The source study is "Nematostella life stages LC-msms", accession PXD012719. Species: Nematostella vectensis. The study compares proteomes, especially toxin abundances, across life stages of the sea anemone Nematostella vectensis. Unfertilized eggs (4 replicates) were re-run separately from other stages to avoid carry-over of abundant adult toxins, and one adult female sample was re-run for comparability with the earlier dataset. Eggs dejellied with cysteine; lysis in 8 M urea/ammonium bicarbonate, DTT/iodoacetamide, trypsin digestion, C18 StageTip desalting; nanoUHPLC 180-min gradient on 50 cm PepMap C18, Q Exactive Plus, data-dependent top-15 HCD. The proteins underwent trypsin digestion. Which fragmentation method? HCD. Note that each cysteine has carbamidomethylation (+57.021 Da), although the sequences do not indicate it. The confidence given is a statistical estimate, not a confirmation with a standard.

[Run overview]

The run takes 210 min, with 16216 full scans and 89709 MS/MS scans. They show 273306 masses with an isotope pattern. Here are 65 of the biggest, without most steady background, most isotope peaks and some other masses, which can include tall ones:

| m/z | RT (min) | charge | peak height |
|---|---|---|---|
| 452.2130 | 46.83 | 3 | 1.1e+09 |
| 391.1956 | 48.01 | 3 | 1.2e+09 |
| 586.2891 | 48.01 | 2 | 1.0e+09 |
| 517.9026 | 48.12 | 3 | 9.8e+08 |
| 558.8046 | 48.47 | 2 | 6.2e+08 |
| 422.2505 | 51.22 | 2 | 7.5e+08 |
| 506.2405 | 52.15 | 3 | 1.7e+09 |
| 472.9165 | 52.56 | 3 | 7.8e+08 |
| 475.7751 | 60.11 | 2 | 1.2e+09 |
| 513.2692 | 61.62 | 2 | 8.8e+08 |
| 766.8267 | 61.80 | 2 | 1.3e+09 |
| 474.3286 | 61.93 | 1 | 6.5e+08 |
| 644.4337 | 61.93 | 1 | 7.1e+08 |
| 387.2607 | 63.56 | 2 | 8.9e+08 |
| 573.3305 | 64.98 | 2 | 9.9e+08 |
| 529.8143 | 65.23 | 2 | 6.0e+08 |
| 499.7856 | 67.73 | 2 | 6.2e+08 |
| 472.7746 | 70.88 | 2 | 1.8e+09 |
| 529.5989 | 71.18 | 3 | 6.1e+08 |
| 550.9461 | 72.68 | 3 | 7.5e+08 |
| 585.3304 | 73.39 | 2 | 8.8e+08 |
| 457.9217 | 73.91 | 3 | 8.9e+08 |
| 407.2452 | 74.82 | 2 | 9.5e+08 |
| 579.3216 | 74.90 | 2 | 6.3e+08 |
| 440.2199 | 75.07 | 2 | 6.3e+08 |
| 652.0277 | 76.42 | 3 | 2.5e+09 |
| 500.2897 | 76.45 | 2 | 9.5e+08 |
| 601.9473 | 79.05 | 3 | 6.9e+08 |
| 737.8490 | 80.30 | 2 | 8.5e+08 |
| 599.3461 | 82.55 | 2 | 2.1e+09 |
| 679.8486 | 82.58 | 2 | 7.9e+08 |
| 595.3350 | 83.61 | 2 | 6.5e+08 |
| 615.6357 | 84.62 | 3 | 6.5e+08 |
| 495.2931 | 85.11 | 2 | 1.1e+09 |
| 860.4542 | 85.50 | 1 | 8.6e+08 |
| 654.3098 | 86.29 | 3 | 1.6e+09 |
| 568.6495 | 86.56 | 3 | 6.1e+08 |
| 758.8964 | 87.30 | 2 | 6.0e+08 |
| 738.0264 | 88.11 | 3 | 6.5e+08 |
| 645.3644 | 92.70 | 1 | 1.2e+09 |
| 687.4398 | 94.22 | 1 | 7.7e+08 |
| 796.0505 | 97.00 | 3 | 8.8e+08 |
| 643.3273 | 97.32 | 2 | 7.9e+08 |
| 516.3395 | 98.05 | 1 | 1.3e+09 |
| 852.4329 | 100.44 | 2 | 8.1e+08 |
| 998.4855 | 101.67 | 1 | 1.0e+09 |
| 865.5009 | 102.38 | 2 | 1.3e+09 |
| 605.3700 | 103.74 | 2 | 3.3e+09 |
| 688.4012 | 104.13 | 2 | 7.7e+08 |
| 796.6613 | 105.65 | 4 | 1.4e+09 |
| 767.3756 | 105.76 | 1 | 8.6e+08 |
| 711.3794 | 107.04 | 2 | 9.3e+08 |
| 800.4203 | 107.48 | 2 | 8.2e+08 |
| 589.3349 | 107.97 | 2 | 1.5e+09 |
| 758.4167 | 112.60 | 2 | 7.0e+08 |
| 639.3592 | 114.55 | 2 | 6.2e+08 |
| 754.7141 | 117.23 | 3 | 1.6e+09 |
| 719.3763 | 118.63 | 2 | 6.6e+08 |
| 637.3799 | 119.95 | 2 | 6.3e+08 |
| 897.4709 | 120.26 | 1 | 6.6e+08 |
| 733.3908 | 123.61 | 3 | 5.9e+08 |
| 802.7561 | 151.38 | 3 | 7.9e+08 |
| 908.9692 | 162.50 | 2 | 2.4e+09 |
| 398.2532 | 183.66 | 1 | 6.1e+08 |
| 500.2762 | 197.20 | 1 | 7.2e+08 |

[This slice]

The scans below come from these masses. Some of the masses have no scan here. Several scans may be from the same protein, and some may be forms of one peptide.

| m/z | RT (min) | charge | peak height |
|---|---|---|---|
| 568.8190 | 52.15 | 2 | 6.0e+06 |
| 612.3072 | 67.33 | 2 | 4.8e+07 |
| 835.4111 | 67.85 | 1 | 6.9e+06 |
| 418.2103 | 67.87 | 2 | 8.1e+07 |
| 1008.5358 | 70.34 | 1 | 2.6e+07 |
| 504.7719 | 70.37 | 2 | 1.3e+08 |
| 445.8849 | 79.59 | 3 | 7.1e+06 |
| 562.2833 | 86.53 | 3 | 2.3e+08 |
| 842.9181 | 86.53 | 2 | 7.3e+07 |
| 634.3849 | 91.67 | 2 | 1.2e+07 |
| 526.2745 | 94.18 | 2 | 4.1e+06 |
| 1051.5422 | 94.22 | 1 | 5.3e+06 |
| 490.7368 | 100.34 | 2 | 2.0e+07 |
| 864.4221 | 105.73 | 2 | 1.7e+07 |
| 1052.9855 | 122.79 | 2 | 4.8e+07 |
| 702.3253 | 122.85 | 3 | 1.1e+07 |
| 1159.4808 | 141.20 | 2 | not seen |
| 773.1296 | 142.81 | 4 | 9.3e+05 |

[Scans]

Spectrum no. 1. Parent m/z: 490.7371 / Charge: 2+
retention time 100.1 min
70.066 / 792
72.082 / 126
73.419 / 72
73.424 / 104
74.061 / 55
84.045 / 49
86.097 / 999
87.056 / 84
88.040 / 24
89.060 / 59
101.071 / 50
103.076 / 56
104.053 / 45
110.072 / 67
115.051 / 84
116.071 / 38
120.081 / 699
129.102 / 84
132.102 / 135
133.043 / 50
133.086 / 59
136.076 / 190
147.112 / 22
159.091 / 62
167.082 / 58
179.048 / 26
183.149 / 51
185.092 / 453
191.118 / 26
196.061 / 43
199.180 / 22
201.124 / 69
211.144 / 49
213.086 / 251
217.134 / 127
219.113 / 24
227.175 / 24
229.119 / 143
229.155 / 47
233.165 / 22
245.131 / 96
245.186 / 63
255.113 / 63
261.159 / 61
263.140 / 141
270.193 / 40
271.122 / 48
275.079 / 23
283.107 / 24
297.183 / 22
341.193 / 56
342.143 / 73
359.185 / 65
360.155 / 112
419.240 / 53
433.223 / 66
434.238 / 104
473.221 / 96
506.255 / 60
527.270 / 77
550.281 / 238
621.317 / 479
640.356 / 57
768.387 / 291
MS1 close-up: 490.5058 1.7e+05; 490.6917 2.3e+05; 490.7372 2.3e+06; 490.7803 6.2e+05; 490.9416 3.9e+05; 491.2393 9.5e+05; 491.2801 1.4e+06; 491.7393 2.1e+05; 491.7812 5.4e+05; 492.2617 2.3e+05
Putative IDs: {"DPFAMRPF": "very strong"}
What each peak is: Imm-P (70.066), a1 (88.040), Imm-M (104.053), Imm-F (120.081), a2 (185.092), FA-CO internal (191.118), b2 (213.086), FA internal (219.113), y2 (263.140), b3-H2O (342.143), AMR internal (359.185), b3 (360.155), y3 (419.240), y7²⁺ (433.223), FAMR internal (506.255), y4 (550.281), y5 (621.317), y6 (768.387)

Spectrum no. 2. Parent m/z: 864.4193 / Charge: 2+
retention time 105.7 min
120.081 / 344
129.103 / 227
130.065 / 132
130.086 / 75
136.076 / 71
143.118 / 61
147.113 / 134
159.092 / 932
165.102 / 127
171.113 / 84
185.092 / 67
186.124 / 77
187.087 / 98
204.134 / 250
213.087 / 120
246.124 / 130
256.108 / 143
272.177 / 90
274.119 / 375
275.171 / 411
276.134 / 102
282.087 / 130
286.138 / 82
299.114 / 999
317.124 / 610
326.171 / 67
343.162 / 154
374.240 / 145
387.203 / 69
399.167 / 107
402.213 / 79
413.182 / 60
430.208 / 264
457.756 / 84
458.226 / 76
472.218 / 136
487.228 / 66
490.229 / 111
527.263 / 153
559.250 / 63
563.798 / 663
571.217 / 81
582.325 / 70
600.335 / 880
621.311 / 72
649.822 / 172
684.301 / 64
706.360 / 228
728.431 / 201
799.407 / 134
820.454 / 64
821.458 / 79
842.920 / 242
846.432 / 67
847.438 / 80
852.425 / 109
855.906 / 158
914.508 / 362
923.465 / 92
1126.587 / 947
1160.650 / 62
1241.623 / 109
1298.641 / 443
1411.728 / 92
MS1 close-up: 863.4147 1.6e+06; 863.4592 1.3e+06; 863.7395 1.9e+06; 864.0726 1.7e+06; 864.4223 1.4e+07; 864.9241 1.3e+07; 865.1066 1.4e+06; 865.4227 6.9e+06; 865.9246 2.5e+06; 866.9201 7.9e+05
Putative IDs: {"(carb)-SWLGDPDWKPEVAGK": "strong"}
What each peak is: y1-H2O (129.103), y1-NH3 (130.086), LG-CO internal (143.118), y1 (147.113), Imm-W (159.092), LG internal (171.113), DP-CO internal (185.092), y2-H2O (186.124), y2 (204.134), DP internal (213.087), y3 (275.171), LGD internal (286.138), b2-H2O (299.114), b2 (317.124), PEV internal (326.171), y4 (374.240), PDW internal (399.167), a3 (402.213), b3 (430.208), y8²⁺ (457.756), WLGD internal (472.218), b4 (487.228), PDWK internal (527.263), y10²⁺ (563.798), y6-H2O (582.325), y6 (600.335), y11²⁺ (621.311), y12²⁺ (649.822), y13²⁺ (706.360), y7 (728.431), y14²⁺ (799.407), precursor-NH3²⁺ (855.906), y8 (914.508), y10 (1126.587), y11 (1241.623), y12 (1298.641), y13 (1411.728)

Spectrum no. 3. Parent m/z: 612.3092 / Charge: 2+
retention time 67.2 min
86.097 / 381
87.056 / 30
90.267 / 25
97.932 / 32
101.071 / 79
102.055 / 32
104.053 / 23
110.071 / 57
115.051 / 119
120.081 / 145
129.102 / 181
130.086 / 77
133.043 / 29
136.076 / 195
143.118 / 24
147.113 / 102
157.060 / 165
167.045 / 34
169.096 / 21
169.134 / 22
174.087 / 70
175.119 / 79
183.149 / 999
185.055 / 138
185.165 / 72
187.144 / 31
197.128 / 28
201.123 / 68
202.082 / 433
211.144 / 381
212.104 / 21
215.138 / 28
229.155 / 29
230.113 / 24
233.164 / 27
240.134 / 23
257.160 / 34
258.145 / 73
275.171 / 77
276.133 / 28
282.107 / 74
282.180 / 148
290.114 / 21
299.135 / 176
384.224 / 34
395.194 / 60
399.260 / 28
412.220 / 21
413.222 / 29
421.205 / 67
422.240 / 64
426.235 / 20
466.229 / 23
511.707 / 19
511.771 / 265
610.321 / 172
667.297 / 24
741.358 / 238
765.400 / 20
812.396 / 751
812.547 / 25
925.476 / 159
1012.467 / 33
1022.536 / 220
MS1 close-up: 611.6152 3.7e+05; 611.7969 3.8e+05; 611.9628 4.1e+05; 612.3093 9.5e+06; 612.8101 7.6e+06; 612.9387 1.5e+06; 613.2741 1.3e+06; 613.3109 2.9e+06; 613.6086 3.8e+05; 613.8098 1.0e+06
Putative IDs: {"SNPIAMSTFQK": "very strong"}
What each peak is: Imm-L/I (86.097), Imm-N (87.056), Imm-Q (101.071), Imm-M (104.053), Imm-F (120.081), y1-H2O (129.102), y1-NH3 (130.086), y1 (147.113), a2 (174.087), PI-CO internal (183.149), b2-NH3 (185.055), b2 (202.082), PI internal (211.144), NP internal (212.104), y2-H2O (257.160), y2-NH3 (258.145), y2 (275.171), FQ internal (276.133), b3-NH3 (282.107), PIA internal (282.180), b3 (299.135), a4 (384.224), b4-NH3 (395.194), b4 (412.220), PIAM internal (413.222), y3 (422.240), b5-NH3 (466.229), y9²⁺ (511.771), y5 (610.321), y6 (741.358), y7 (812.396), y8 (925.476), y9 (1022.536)

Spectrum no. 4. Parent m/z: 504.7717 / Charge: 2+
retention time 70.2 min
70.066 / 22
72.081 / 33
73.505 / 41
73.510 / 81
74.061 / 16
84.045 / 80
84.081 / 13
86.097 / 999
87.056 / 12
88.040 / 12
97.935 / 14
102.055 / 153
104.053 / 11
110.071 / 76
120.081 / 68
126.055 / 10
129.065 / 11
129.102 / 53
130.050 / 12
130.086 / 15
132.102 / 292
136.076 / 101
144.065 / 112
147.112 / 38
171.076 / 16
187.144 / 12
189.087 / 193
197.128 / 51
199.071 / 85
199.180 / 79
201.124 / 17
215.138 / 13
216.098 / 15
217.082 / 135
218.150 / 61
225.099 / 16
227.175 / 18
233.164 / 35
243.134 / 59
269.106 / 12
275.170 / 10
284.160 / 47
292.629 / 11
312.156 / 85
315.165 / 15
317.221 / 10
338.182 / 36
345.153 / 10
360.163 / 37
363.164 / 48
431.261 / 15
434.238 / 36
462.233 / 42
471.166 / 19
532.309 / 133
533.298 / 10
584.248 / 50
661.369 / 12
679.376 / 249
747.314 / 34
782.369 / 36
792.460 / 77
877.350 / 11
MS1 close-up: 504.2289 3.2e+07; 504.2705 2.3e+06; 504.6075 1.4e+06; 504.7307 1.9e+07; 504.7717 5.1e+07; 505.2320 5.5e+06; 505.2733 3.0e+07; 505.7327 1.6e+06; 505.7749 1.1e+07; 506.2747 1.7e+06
Putative IDs: {"DTIFTNVAK": "very strong"}
What each peak is: Imm-V (72.081), Imm-T (74.061), Imm-K-NH3 (84.081), Imm-L/I (86.097), Imm-N (87.056), a1 (88.040), Imm-F (120.081), y1-H2O (129.102), y1-NH3 (130.086), y1 (147.112), TI-CO internal (187.144), a2 (189.087), TI-H2O internal (197.128), b2-H2O (199.071), y2-NH3 (201.124), TI internal (215.138), TN internal (216.098), b2 (217.082), y2 (218.150), b3-H2O (312.156), TNV internal (315.165), y3 (317.221), FTN-H2O internal (345.153), FTN internal (363.164), y4 (431.261), FTNV internal (462.233), y5 (532.309), y6-H2O (661.369), y6 (679.376), y7 (792.460)

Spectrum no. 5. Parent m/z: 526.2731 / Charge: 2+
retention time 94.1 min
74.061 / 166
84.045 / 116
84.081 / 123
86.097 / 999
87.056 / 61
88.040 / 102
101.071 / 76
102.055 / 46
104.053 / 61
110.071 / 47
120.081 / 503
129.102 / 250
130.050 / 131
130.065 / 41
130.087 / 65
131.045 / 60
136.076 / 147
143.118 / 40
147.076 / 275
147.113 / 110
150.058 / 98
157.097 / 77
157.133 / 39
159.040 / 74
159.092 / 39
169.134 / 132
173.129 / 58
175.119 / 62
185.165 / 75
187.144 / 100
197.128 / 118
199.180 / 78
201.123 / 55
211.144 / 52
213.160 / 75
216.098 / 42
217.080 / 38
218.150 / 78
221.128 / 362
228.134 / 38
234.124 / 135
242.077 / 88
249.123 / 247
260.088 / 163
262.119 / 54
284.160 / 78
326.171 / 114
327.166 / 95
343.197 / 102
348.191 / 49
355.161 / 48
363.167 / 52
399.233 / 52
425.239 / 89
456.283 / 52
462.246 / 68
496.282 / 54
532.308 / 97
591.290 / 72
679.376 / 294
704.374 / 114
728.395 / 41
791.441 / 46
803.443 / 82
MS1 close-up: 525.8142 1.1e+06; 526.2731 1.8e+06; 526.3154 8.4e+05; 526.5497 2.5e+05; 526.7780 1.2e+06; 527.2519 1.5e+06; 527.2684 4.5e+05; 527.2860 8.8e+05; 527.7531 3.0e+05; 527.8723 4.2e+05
Relative to scan 4, this peptide measures about 43.00 Da heavier. The peaks in common include that scan's y1, y2, y5 and y6. Shifted by that mass: scan 4's b2 to 260.088.
Putative IDs: {"(carb)-DTIFTNVAK": "strong"}
What each peak is: Imm-T (74.061), Imm-K-NH3 (84.081), Imm-L/I (86.097), Imm-N (87.056), Imm-D (88.040), Imm-F (120.081), y1-H2O (129.102), y1-NH3 (130.087), a1 (131.045), y1 (147.113), b1 (159.040), y2-NH3 (201.123), y2 (218.150), b2-H2O (242.077), b2 (260.088), b3-H2O (355.161), FTN internal (363.167), y5 (532.308), y6 (679.376)

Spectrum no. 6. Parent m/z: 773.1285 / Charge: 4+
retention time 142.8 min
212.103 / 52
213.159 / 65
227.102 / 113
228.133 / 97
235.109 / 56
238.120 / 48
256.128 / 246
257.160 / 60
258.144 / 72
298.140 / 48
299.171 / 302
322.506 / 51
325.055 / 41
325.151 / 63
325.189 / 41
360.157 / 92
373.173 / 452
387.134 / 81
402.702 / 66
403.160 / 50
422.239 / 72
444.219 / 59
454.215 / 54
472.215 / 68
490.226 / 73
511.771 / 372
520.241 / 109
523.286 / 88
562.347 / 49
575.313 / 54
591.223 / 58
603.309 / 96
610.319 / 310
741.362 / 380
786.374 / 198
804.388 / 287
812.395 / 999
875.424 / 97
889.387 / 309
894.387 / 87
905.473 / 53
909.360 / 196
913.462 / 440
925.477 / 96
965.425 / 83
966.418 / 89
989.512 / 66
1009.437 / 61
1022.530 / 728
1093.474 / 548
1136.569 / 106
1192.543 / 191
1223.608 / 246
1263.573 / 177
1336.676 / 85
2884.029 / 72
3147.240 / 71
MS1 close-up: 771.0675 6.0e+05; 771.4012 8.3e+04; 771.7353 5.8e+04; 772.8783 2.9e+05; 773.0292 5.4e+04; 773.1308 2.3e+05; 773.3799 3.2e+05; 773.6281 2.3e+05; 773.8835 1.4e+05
Putative IDs: {"AINPECGFFGVAPGTSFLSNPIAMSTFQK picked at isotope +1": "very strong"}
What each peak is: NP internal (212.103), PE internal (227.102), IN internal (228.133), SF internal (235.109), PGT-H2O internal (238.120), PGT internal (256.128), y2-H2O (257.160), y2-NH3 (258.144), b3 (299.171), INP internal (325.189), PEC internal (387.134), y3 (422.239), PGTSF internal (490.226), y9²⁺ (511.771), y4 (523.286), PECGF internal (591.223), y11-H2O²⁺ (603.309), y5 (610.319), y6 (741.362), y7 (812.395), b8 (889.387), y17²⁺ (913.462), y8 (925.477), y19-H2O²⁺ (989.512), y9 (1022.530), b10 (1093.474), y10 (1136.569), b11 (1192.543), y11 (1223.608), b12 (1263.573), y12 (1336.676)

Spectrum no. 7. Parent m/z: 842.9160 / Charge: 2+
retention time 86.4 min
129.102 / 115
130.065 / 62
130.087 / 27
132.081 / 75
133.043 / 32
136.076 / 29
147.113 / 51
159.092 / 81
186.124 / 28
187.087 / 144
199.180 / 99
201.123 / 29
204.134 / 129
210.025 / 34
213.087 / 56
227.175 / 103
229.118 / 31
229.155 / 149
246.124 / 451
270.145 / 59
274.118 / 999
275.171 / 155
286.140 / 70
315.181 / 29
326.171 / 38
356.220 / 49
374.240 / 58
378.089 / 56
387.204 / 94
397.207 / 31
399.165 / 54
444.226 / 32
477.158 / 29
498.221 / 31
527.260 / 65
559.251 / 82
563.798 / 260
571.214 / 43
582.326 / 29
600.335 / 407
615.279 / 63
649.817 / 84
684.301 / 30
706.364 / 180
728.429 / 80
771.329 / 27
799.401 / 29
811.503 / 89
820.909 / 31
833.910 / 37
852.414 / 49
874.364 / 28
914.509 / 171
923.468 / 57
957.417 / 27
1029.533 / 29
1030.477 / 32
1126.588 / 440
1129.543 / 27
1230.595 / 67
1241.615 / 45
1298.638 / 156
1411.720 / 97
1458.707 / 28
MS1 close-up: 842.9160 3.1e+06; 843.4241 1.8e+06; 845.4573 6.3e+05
Compared with scan 2, this peptide measures about 43.01 Da lighter. Shared peaks include that scan's y10, y10²⁺, y11, y12, y12²⁺, y13, y13²⁺ and y14²⁺. Moved by the same mass: that scan's b2 to 274.118, b3 to 387.204, b4 to 444.226.
Putative IDs: {"SWLGDPDWKPEVAGK": "strong"}
What each peak is: y1-H2O (129.102), y1-NH3 (130.087), y1 (147.113), Imm-W (159.092), y2-H2O (186.124), EV-CO internal (201.123), y2 (204.134), DP internal (213.087), EV internal (229.118), a2 (246.124), b2 (274.118), y3 (275.171), LGD internal (286.140), WK internal (315.181), PEV internal (326.171), y4 (374.240), b3 (387.204), PEVA internal (397.207), PDW internal (399.165), b4 (444.226), PDWK internal (527.260), b5 (559.251), y10²⁺ (563.798), y6-H2O (582.326), y6 (600.335), y12²⁺ (649.817), y13²⁺ (706.364), y7 (728.429), b7 (771.329), y14²⁺ (799.401), precursor-H2O²⁺ (833.910), y8 (914.509), b8 (957.417), y9 (1029.533), y10 (1126.588), y11 (1241.615), y12 (1298.638), y13 (1411.720)

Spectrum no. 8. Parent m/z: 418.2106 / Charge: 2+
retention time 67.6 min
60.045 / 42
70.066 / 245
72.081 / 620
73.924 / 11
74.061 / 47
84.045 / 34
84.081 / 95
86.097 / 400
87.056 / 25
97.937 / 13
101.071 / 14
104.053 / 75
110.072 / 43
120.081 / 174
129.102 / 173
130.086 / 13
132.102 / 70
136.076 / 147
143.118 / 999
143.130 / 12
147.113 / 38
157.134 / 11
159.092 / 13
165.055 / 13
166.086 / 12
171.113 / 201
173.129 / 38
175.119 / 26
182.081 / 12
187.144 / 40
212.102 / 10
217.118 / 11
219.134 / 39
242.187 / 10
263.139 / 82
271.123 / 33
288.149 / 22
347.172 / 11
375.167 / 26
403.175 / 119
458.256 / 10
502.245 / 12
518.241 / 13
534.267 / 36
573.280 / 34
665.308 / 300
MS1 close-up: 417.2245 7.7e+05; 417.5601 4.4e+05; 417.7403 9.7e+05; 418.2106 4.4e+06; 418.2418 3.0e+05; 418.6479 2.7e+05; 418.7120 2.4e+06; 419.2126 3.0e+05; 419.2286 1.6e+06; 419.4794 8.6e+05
Putative IDs: {"AVMRDPF": "strong"}
What each peak is: Imm-P (70.066), Imm-V (72.081), Imm-M (104.053), Imm-F (120.081), a2 (143.118), y1 (166.086), b2 (171.113), y2 (263.139), MR internal (288.149), MRD internal (403.175), b4 (458.256), VMRD internal (502.245), y4 (534.267), b5 (573.280), y5 (665.308)

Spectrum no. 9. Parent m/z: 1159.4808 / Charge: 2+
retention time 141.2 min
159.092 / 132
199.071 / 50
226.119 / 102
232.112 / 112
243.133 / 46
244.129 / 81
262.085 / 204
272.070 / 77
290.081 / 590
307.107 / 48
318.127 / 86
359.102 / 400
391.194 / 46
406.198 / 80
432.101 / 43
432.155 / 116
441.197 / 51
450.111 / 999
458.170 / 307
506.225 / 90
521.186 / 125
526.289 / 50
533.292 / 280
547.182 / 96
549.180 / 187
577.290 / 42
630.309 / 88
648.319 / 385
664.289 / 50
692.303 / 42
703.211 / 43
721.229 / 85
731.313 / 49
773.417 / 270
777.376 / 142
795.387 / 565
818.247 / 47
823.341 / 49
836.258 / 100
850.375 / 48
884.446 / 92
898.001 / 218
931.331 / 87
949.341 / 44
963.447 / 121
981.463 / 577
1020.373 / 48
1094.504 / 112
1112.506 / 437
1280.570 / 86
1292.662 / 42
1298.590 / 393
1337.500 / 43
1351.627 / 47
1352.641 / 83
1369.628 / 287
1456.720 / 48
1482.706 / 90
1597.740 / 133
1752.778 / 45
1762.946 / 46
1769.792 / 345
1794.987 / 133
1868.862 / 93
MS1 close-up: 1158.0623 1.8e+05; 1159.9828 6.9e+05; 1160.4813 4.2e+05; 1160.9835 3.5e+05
Putative IDs: {"CECVGDDIAWMWFDKDGTL": "very strong"}
What each peak is: Imm-W (159.092), DK internal (244.129), a2 (262.085), b2-H2O (272.070), b2 (290.081), WM internal (318.127), b3-H2O (432.101), CVGD internal (432.155), b3 (450.111), FDKD internal (506.225), a4 (521.186), y5 (533.292), b4 (549.180), y6-H2O (630.309), y6 (648.319), b6-H2O (703.211), b6 (721.229), y7-H2O (777.376), y7 (795.387), b7-H2O (818.247), b7 (836.258), b8-H2O (931.331), b8 (949.341), y8-H2O (963.447), y8 (981.463), b9 (1020.373), y9-H2O (1094.504), y9 (1112.506), y10-H2O (1280.570), y10 (1298.590), b11 (1337.500), y11-H2O (1351.627), y11 (1369.628), y12 (1482.706), y13 (1597.740), y15-NH3 (1752.778), y15 (1769.792), y16 (1868.862)

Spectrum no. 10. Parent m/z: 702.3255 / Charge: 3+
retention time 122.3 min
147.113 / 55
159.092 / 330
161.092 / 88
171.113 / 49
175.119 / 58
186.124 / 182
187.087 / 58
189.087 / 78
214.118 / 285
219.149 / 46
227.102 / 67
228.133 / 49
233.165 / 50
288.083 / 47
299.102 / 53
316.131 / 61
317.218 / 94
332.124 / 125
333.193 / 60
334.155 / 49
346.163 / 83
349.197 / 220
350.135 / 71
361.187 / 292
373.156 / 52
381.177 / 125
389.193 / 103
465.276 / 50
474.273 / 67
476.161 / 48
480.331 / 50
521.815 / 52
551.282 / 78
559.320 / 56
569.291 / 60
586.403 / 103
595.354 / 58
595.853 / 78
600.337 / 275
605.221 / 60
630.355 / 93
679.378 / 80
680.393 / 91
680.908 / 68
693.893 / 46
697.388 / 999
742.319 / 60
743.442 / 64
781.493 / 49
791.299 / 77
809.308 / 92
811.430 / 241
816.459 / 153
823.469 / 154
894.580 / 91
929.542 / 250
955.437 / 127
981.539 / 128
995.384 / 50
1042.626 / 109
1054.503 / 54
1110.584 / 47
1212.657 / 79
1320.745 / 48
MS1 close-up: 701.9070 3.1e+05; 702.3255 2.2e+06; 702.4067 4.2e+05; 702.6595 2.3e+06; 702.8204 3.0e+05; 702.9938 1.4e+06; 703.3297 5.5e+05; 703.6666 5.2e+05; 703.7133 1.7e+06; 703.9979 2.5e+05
Putative IDs: {"TSDGDFWWEGLNPPADGIK": "very strong"}
What each peak is: y1 (147.113), Imm-W (159.092), a2 (161.092), GL internal (171.113), b2 (189.087), LN internal (228.133), DGD internal (288.083), WE internal (316.131), y3 (317.218), FW internal (334.155), y7²⁺ (349.197), PPAD internal (381.177), b5 (476.161), PPADGI internal (551.282), y6 (600.337), b6-H2O (605.221), y7-H2O (679.378), y7 (697.388), b7-H2O (791.299), b7 (809.308), y8 (811.430), y10 (981.539), b8 (995.384), y11 (1110.584)

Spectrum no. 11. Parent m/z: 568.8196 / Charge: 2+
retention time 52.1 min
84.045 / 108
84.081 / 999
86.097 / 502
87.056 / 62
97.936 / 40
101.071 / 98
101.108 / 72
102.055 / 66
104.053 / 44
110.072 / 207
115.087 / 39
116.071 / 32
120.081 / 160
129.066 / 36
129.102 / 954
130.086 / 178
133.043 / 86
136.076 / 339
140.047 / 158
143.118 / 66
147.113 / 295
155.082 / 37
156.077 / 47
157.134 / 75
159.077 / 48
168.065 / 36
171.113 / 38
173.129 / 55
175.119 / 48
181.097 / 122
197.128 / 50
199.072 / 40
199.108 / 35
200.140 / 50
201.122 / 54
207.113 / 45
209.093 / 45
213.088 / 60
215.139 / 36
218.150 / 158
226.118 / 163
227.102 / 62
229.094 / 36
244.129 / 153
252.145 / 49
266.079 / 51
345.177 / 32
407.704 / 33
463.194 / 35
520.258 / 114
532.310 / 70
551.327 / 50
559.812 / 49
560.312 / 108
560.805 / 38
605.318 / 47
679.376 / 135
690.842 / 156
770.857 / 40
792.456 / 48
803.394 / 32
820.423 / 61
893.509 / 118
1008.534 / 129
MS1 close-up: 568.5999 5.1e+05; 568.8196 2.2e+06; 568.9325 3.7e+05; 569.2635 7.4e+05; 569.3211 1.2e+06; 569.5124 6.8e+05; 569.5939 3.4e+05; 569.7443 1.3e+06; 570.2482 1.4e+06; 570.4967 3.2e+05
Against scan 4, this peptide measures about 128.10 Da heavier. Shared peaks include that scan's y1, y2, y5, y6 and y7. Shifted by that mass: scan 4's b2 to 345.177 (b3 here).
Putative IDs: {"KDTIFTNVAK": "very strong"}
What each peak is: Imm-K-NH3 (84.081), Imm-L/I (86.097), Imm-N (87.056), a1 (101.108), Imm-F (120.081), y1-H2O (129.102), y1-NH3 (130.086), y1 (147.113), y2-H2O (200.140), y2-NH3 (201.122), y2 (218.150), b2-H2O (226.118), b2-NH3 (227.102), b2 (244.129), b3 (345.177), y5 (532.310), precursor-H2O²⁺ (559.812), precursor-NH3²⁺ (560.312), y6 (679.376), y7 (792.456), b7-NH3 (803.394), b7 (820.423), y8 (893.509), y9 (1008.534)

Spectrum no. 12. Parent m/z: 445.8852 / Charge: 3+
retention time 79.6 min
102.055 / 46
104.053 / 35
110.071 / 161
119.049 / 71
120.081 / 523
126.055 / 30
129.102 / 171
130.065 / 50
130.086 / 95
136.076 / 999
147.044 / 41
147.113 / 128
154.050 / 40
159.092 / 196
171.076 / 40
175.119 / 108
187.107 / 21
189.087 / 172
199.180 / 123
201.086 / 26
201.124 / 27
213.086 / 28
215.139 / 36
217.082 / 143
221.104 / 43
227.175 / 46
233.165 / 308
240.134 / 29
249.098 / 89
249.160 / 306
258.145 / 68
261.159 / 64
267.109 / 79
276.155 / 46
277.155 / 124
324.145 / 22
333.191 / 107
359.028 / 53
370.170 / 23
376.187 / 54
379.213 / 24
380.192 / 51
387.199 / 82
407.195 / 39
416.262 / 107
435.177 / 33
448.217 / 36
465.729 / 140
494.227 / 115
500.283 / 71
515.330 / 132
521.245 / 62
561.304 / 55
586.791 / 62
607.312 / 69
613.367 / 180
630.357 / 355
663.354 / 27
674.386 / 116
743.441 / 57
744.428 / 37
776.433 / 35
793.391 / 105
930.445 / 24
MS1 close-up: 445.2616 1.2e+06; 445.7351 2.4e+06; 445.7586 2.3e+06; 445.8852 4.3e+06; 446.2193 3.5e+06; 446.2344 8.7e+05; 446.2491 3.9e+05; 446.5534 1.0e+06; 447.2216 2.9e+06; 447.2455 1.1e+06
Putative IDs: {"YLEHWLSMEK": "very strong"}
What each peak is: Imm-E (102.055), Imm-M (104.053), Imm-H (110.071), y1-H2O (129.102), y1-NH3 (130.086), Imm-Y (136.076), y1 (147.113), Imm-W (159.092), LS internal (201.124), EH-H2O internal (249.098), a2 (249.160), y2-H2O (258.145), EH internal (267.109), y2 (276.155), b2 (277.155), HW internal (324.145), LEH internal (380.192), y3 (407.195), y7²⁺ (465.729), y4 (494.227), y8-H2O²⁺ (521.245), y9²⁺ (586.791), y5 (607.312), y6 (793.391), y7 (930.445)

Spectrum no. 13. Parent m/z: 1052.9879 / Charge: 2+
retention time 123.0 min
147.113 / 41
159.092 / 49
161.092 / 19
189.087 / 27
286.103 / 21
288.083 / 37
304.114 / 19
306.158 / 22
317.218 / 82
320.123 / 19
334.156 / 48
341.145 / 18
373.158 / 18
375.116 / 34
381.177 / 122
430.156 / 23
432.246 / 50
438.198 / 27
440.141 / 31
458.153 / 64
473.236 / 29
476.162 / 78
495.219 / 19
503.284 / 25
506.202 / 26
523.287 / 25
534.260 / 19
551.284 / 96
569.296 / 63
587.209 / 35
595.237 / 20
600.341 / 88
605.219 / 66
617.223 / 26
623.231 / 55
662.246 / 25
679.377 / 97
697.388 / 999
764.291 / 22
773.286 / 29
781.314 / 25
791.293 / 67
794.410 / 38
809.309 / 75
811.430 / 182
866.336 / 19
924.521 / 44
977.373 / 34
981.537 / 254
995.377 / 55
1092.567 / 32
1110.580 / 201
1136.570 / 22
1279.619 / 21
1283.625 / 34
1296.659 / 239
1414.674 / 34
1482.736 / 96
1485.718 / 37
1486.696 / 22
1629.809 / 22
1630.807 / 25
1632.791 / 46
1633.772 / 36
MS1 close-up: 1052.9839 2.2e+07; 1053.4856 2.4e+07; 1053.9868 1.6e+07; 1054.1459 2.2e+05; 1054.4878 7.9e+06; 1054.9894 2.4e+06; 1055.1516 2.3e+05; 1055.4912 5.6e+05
Same neutral mass as scan 10, at another charge. Shared peaks include scan 10's b7, y1, y3, y6, y7, y8, y10 and y11.
Putative IDs: {"TSDGDFWWEGLNPPADGIK": "very strong"}
What each peak is: y1 (147.113), Imm-W (159.092), a2 (161.092), b2 (189.087), b3-H2O (286.103), DGD internal (288.083), b3 (304.114), FW-CO internal (306.158), y3 (317.218), GDF internal (320.123), FW internal (334.156), PADG internal (341.145), SDGD internal (375.116), PPAD internal (381.177), y4 (432.246), PPADG internal (438.198), b5-H2O (458.153), b5 (476.162), y5 (503.284), GDFW internal (506.202), PPADGI internal (551.284), a6 (595.237), y6 (600.341), b6-H2O (605.219), b6 (623.231), y7-H2O (679.377), y7 (697.388), a7 (781.314), b7-H2O (791.293), y8-NH3 (794.410), b7 (809.309), y8 (811.430), y9 (924.521), b8-H2O (977.373), y10 (981.537), y11-H2O (1092.567), y11 (1110.580), y12 (1296.659), y13 (1482.736), y14 (1629.809), y14 isotope (1630.807)

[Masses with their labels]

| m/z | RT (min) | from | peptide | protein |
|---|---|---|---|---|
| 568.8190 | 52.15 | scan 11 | KDTIFTNVAK | phosphoenolpyruvate carboxykinase (GTP) (A7S417) |
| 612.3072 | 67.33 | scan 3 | SNPIAMSTFQK | phosphoenolpyruvate carboxykinase (GTP) (A7S417) |
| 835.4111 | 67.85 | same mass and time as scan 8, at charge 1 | AVMRDPF | phosphoenolpyruvate carboxykinase (GTP) (A7S417) |
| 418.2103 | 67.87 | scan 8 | AVMRDPF | phosphoenolpyruvate carboxykinase (GTP) (A7S417) |
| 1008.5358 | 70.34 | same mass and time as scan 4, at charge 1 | DTIFTNVAK | phosphoenolpyruvate carboxykinase (GTP) (A7S417) |
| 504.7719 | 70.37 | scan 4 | DTIFTNVAK | phosphoenolpyruvate carboxykinase (GTP) (A7S417) |
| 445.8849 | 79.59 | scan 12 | YLEHWLSMEK | phosphoenolpyruvate carboxykinase (GTP) (A7S417) |
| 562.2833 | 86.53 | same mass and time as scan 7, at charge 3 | SWLGDPDWKPEVAGK | phosphoenolpyruvate carboxykinase (GTP) (A7S417) |
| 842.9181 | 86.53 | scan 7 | SWLGDPDWKPEVAGK | phosphoenolpyruvate carboxykinase (GTP) (A7S417) |
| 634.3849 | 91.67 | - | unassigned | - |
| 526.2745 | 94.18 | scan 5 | (carb)-DTIFTNVAK | phosphoenolpyruvate carboxykinase (GTP) (A7S417) |
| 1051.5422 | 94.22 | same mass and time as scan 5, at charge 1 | (carb)-DTIFTNVAK | phosphoenolpyruvate carboxykinase (GTP) (A7S417) |
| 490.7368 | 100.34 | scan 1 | DPFAMRPF | phosphoenolpyruvate carboxykinase (GTP) (A7S417) |
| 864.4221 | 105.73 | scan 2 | (carb)-SWLGDPDWKPEVAGK | phosphoenolpyruvate carboxykinase (GTP) (A7S417) |
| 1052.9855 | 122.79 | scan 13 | TSDGDFWWEGLNPPADGIK | phosphoenolpyruvate carboxykinase (GTP) (A7S417) |
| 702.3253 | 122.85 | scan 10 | TSDGDFWWEGLNPPADGIK | phosphoenolpyruvate carboxykinase (GTP) (A7S417) |
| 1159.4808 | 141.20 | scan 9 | CECVGDDIAWMWFDKDGTL | phosphoenolpyruvate carboxykinase (GTP) (A7S417) |
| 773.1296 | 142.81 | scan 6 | AINPECGFFGVAPGTSFLSNPIAMSTFQK picked at isotope +1 | phosphoenolpyruvate carboxykinase (GTP) (A7S417) |

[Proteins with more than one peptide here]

- Scans 1, 2, 3, 4, 5, 6, 7, 8, 9, 10, 11, 12 and 13: 10 peptides of phosphoenolpyruvate carboxykinase (GTP) (NEMVEDRAFT_v1g166171, A7S417). These scans cover residues 301-319, 321-377, 380-394, 474-485 and 493-502 of its 627 residues.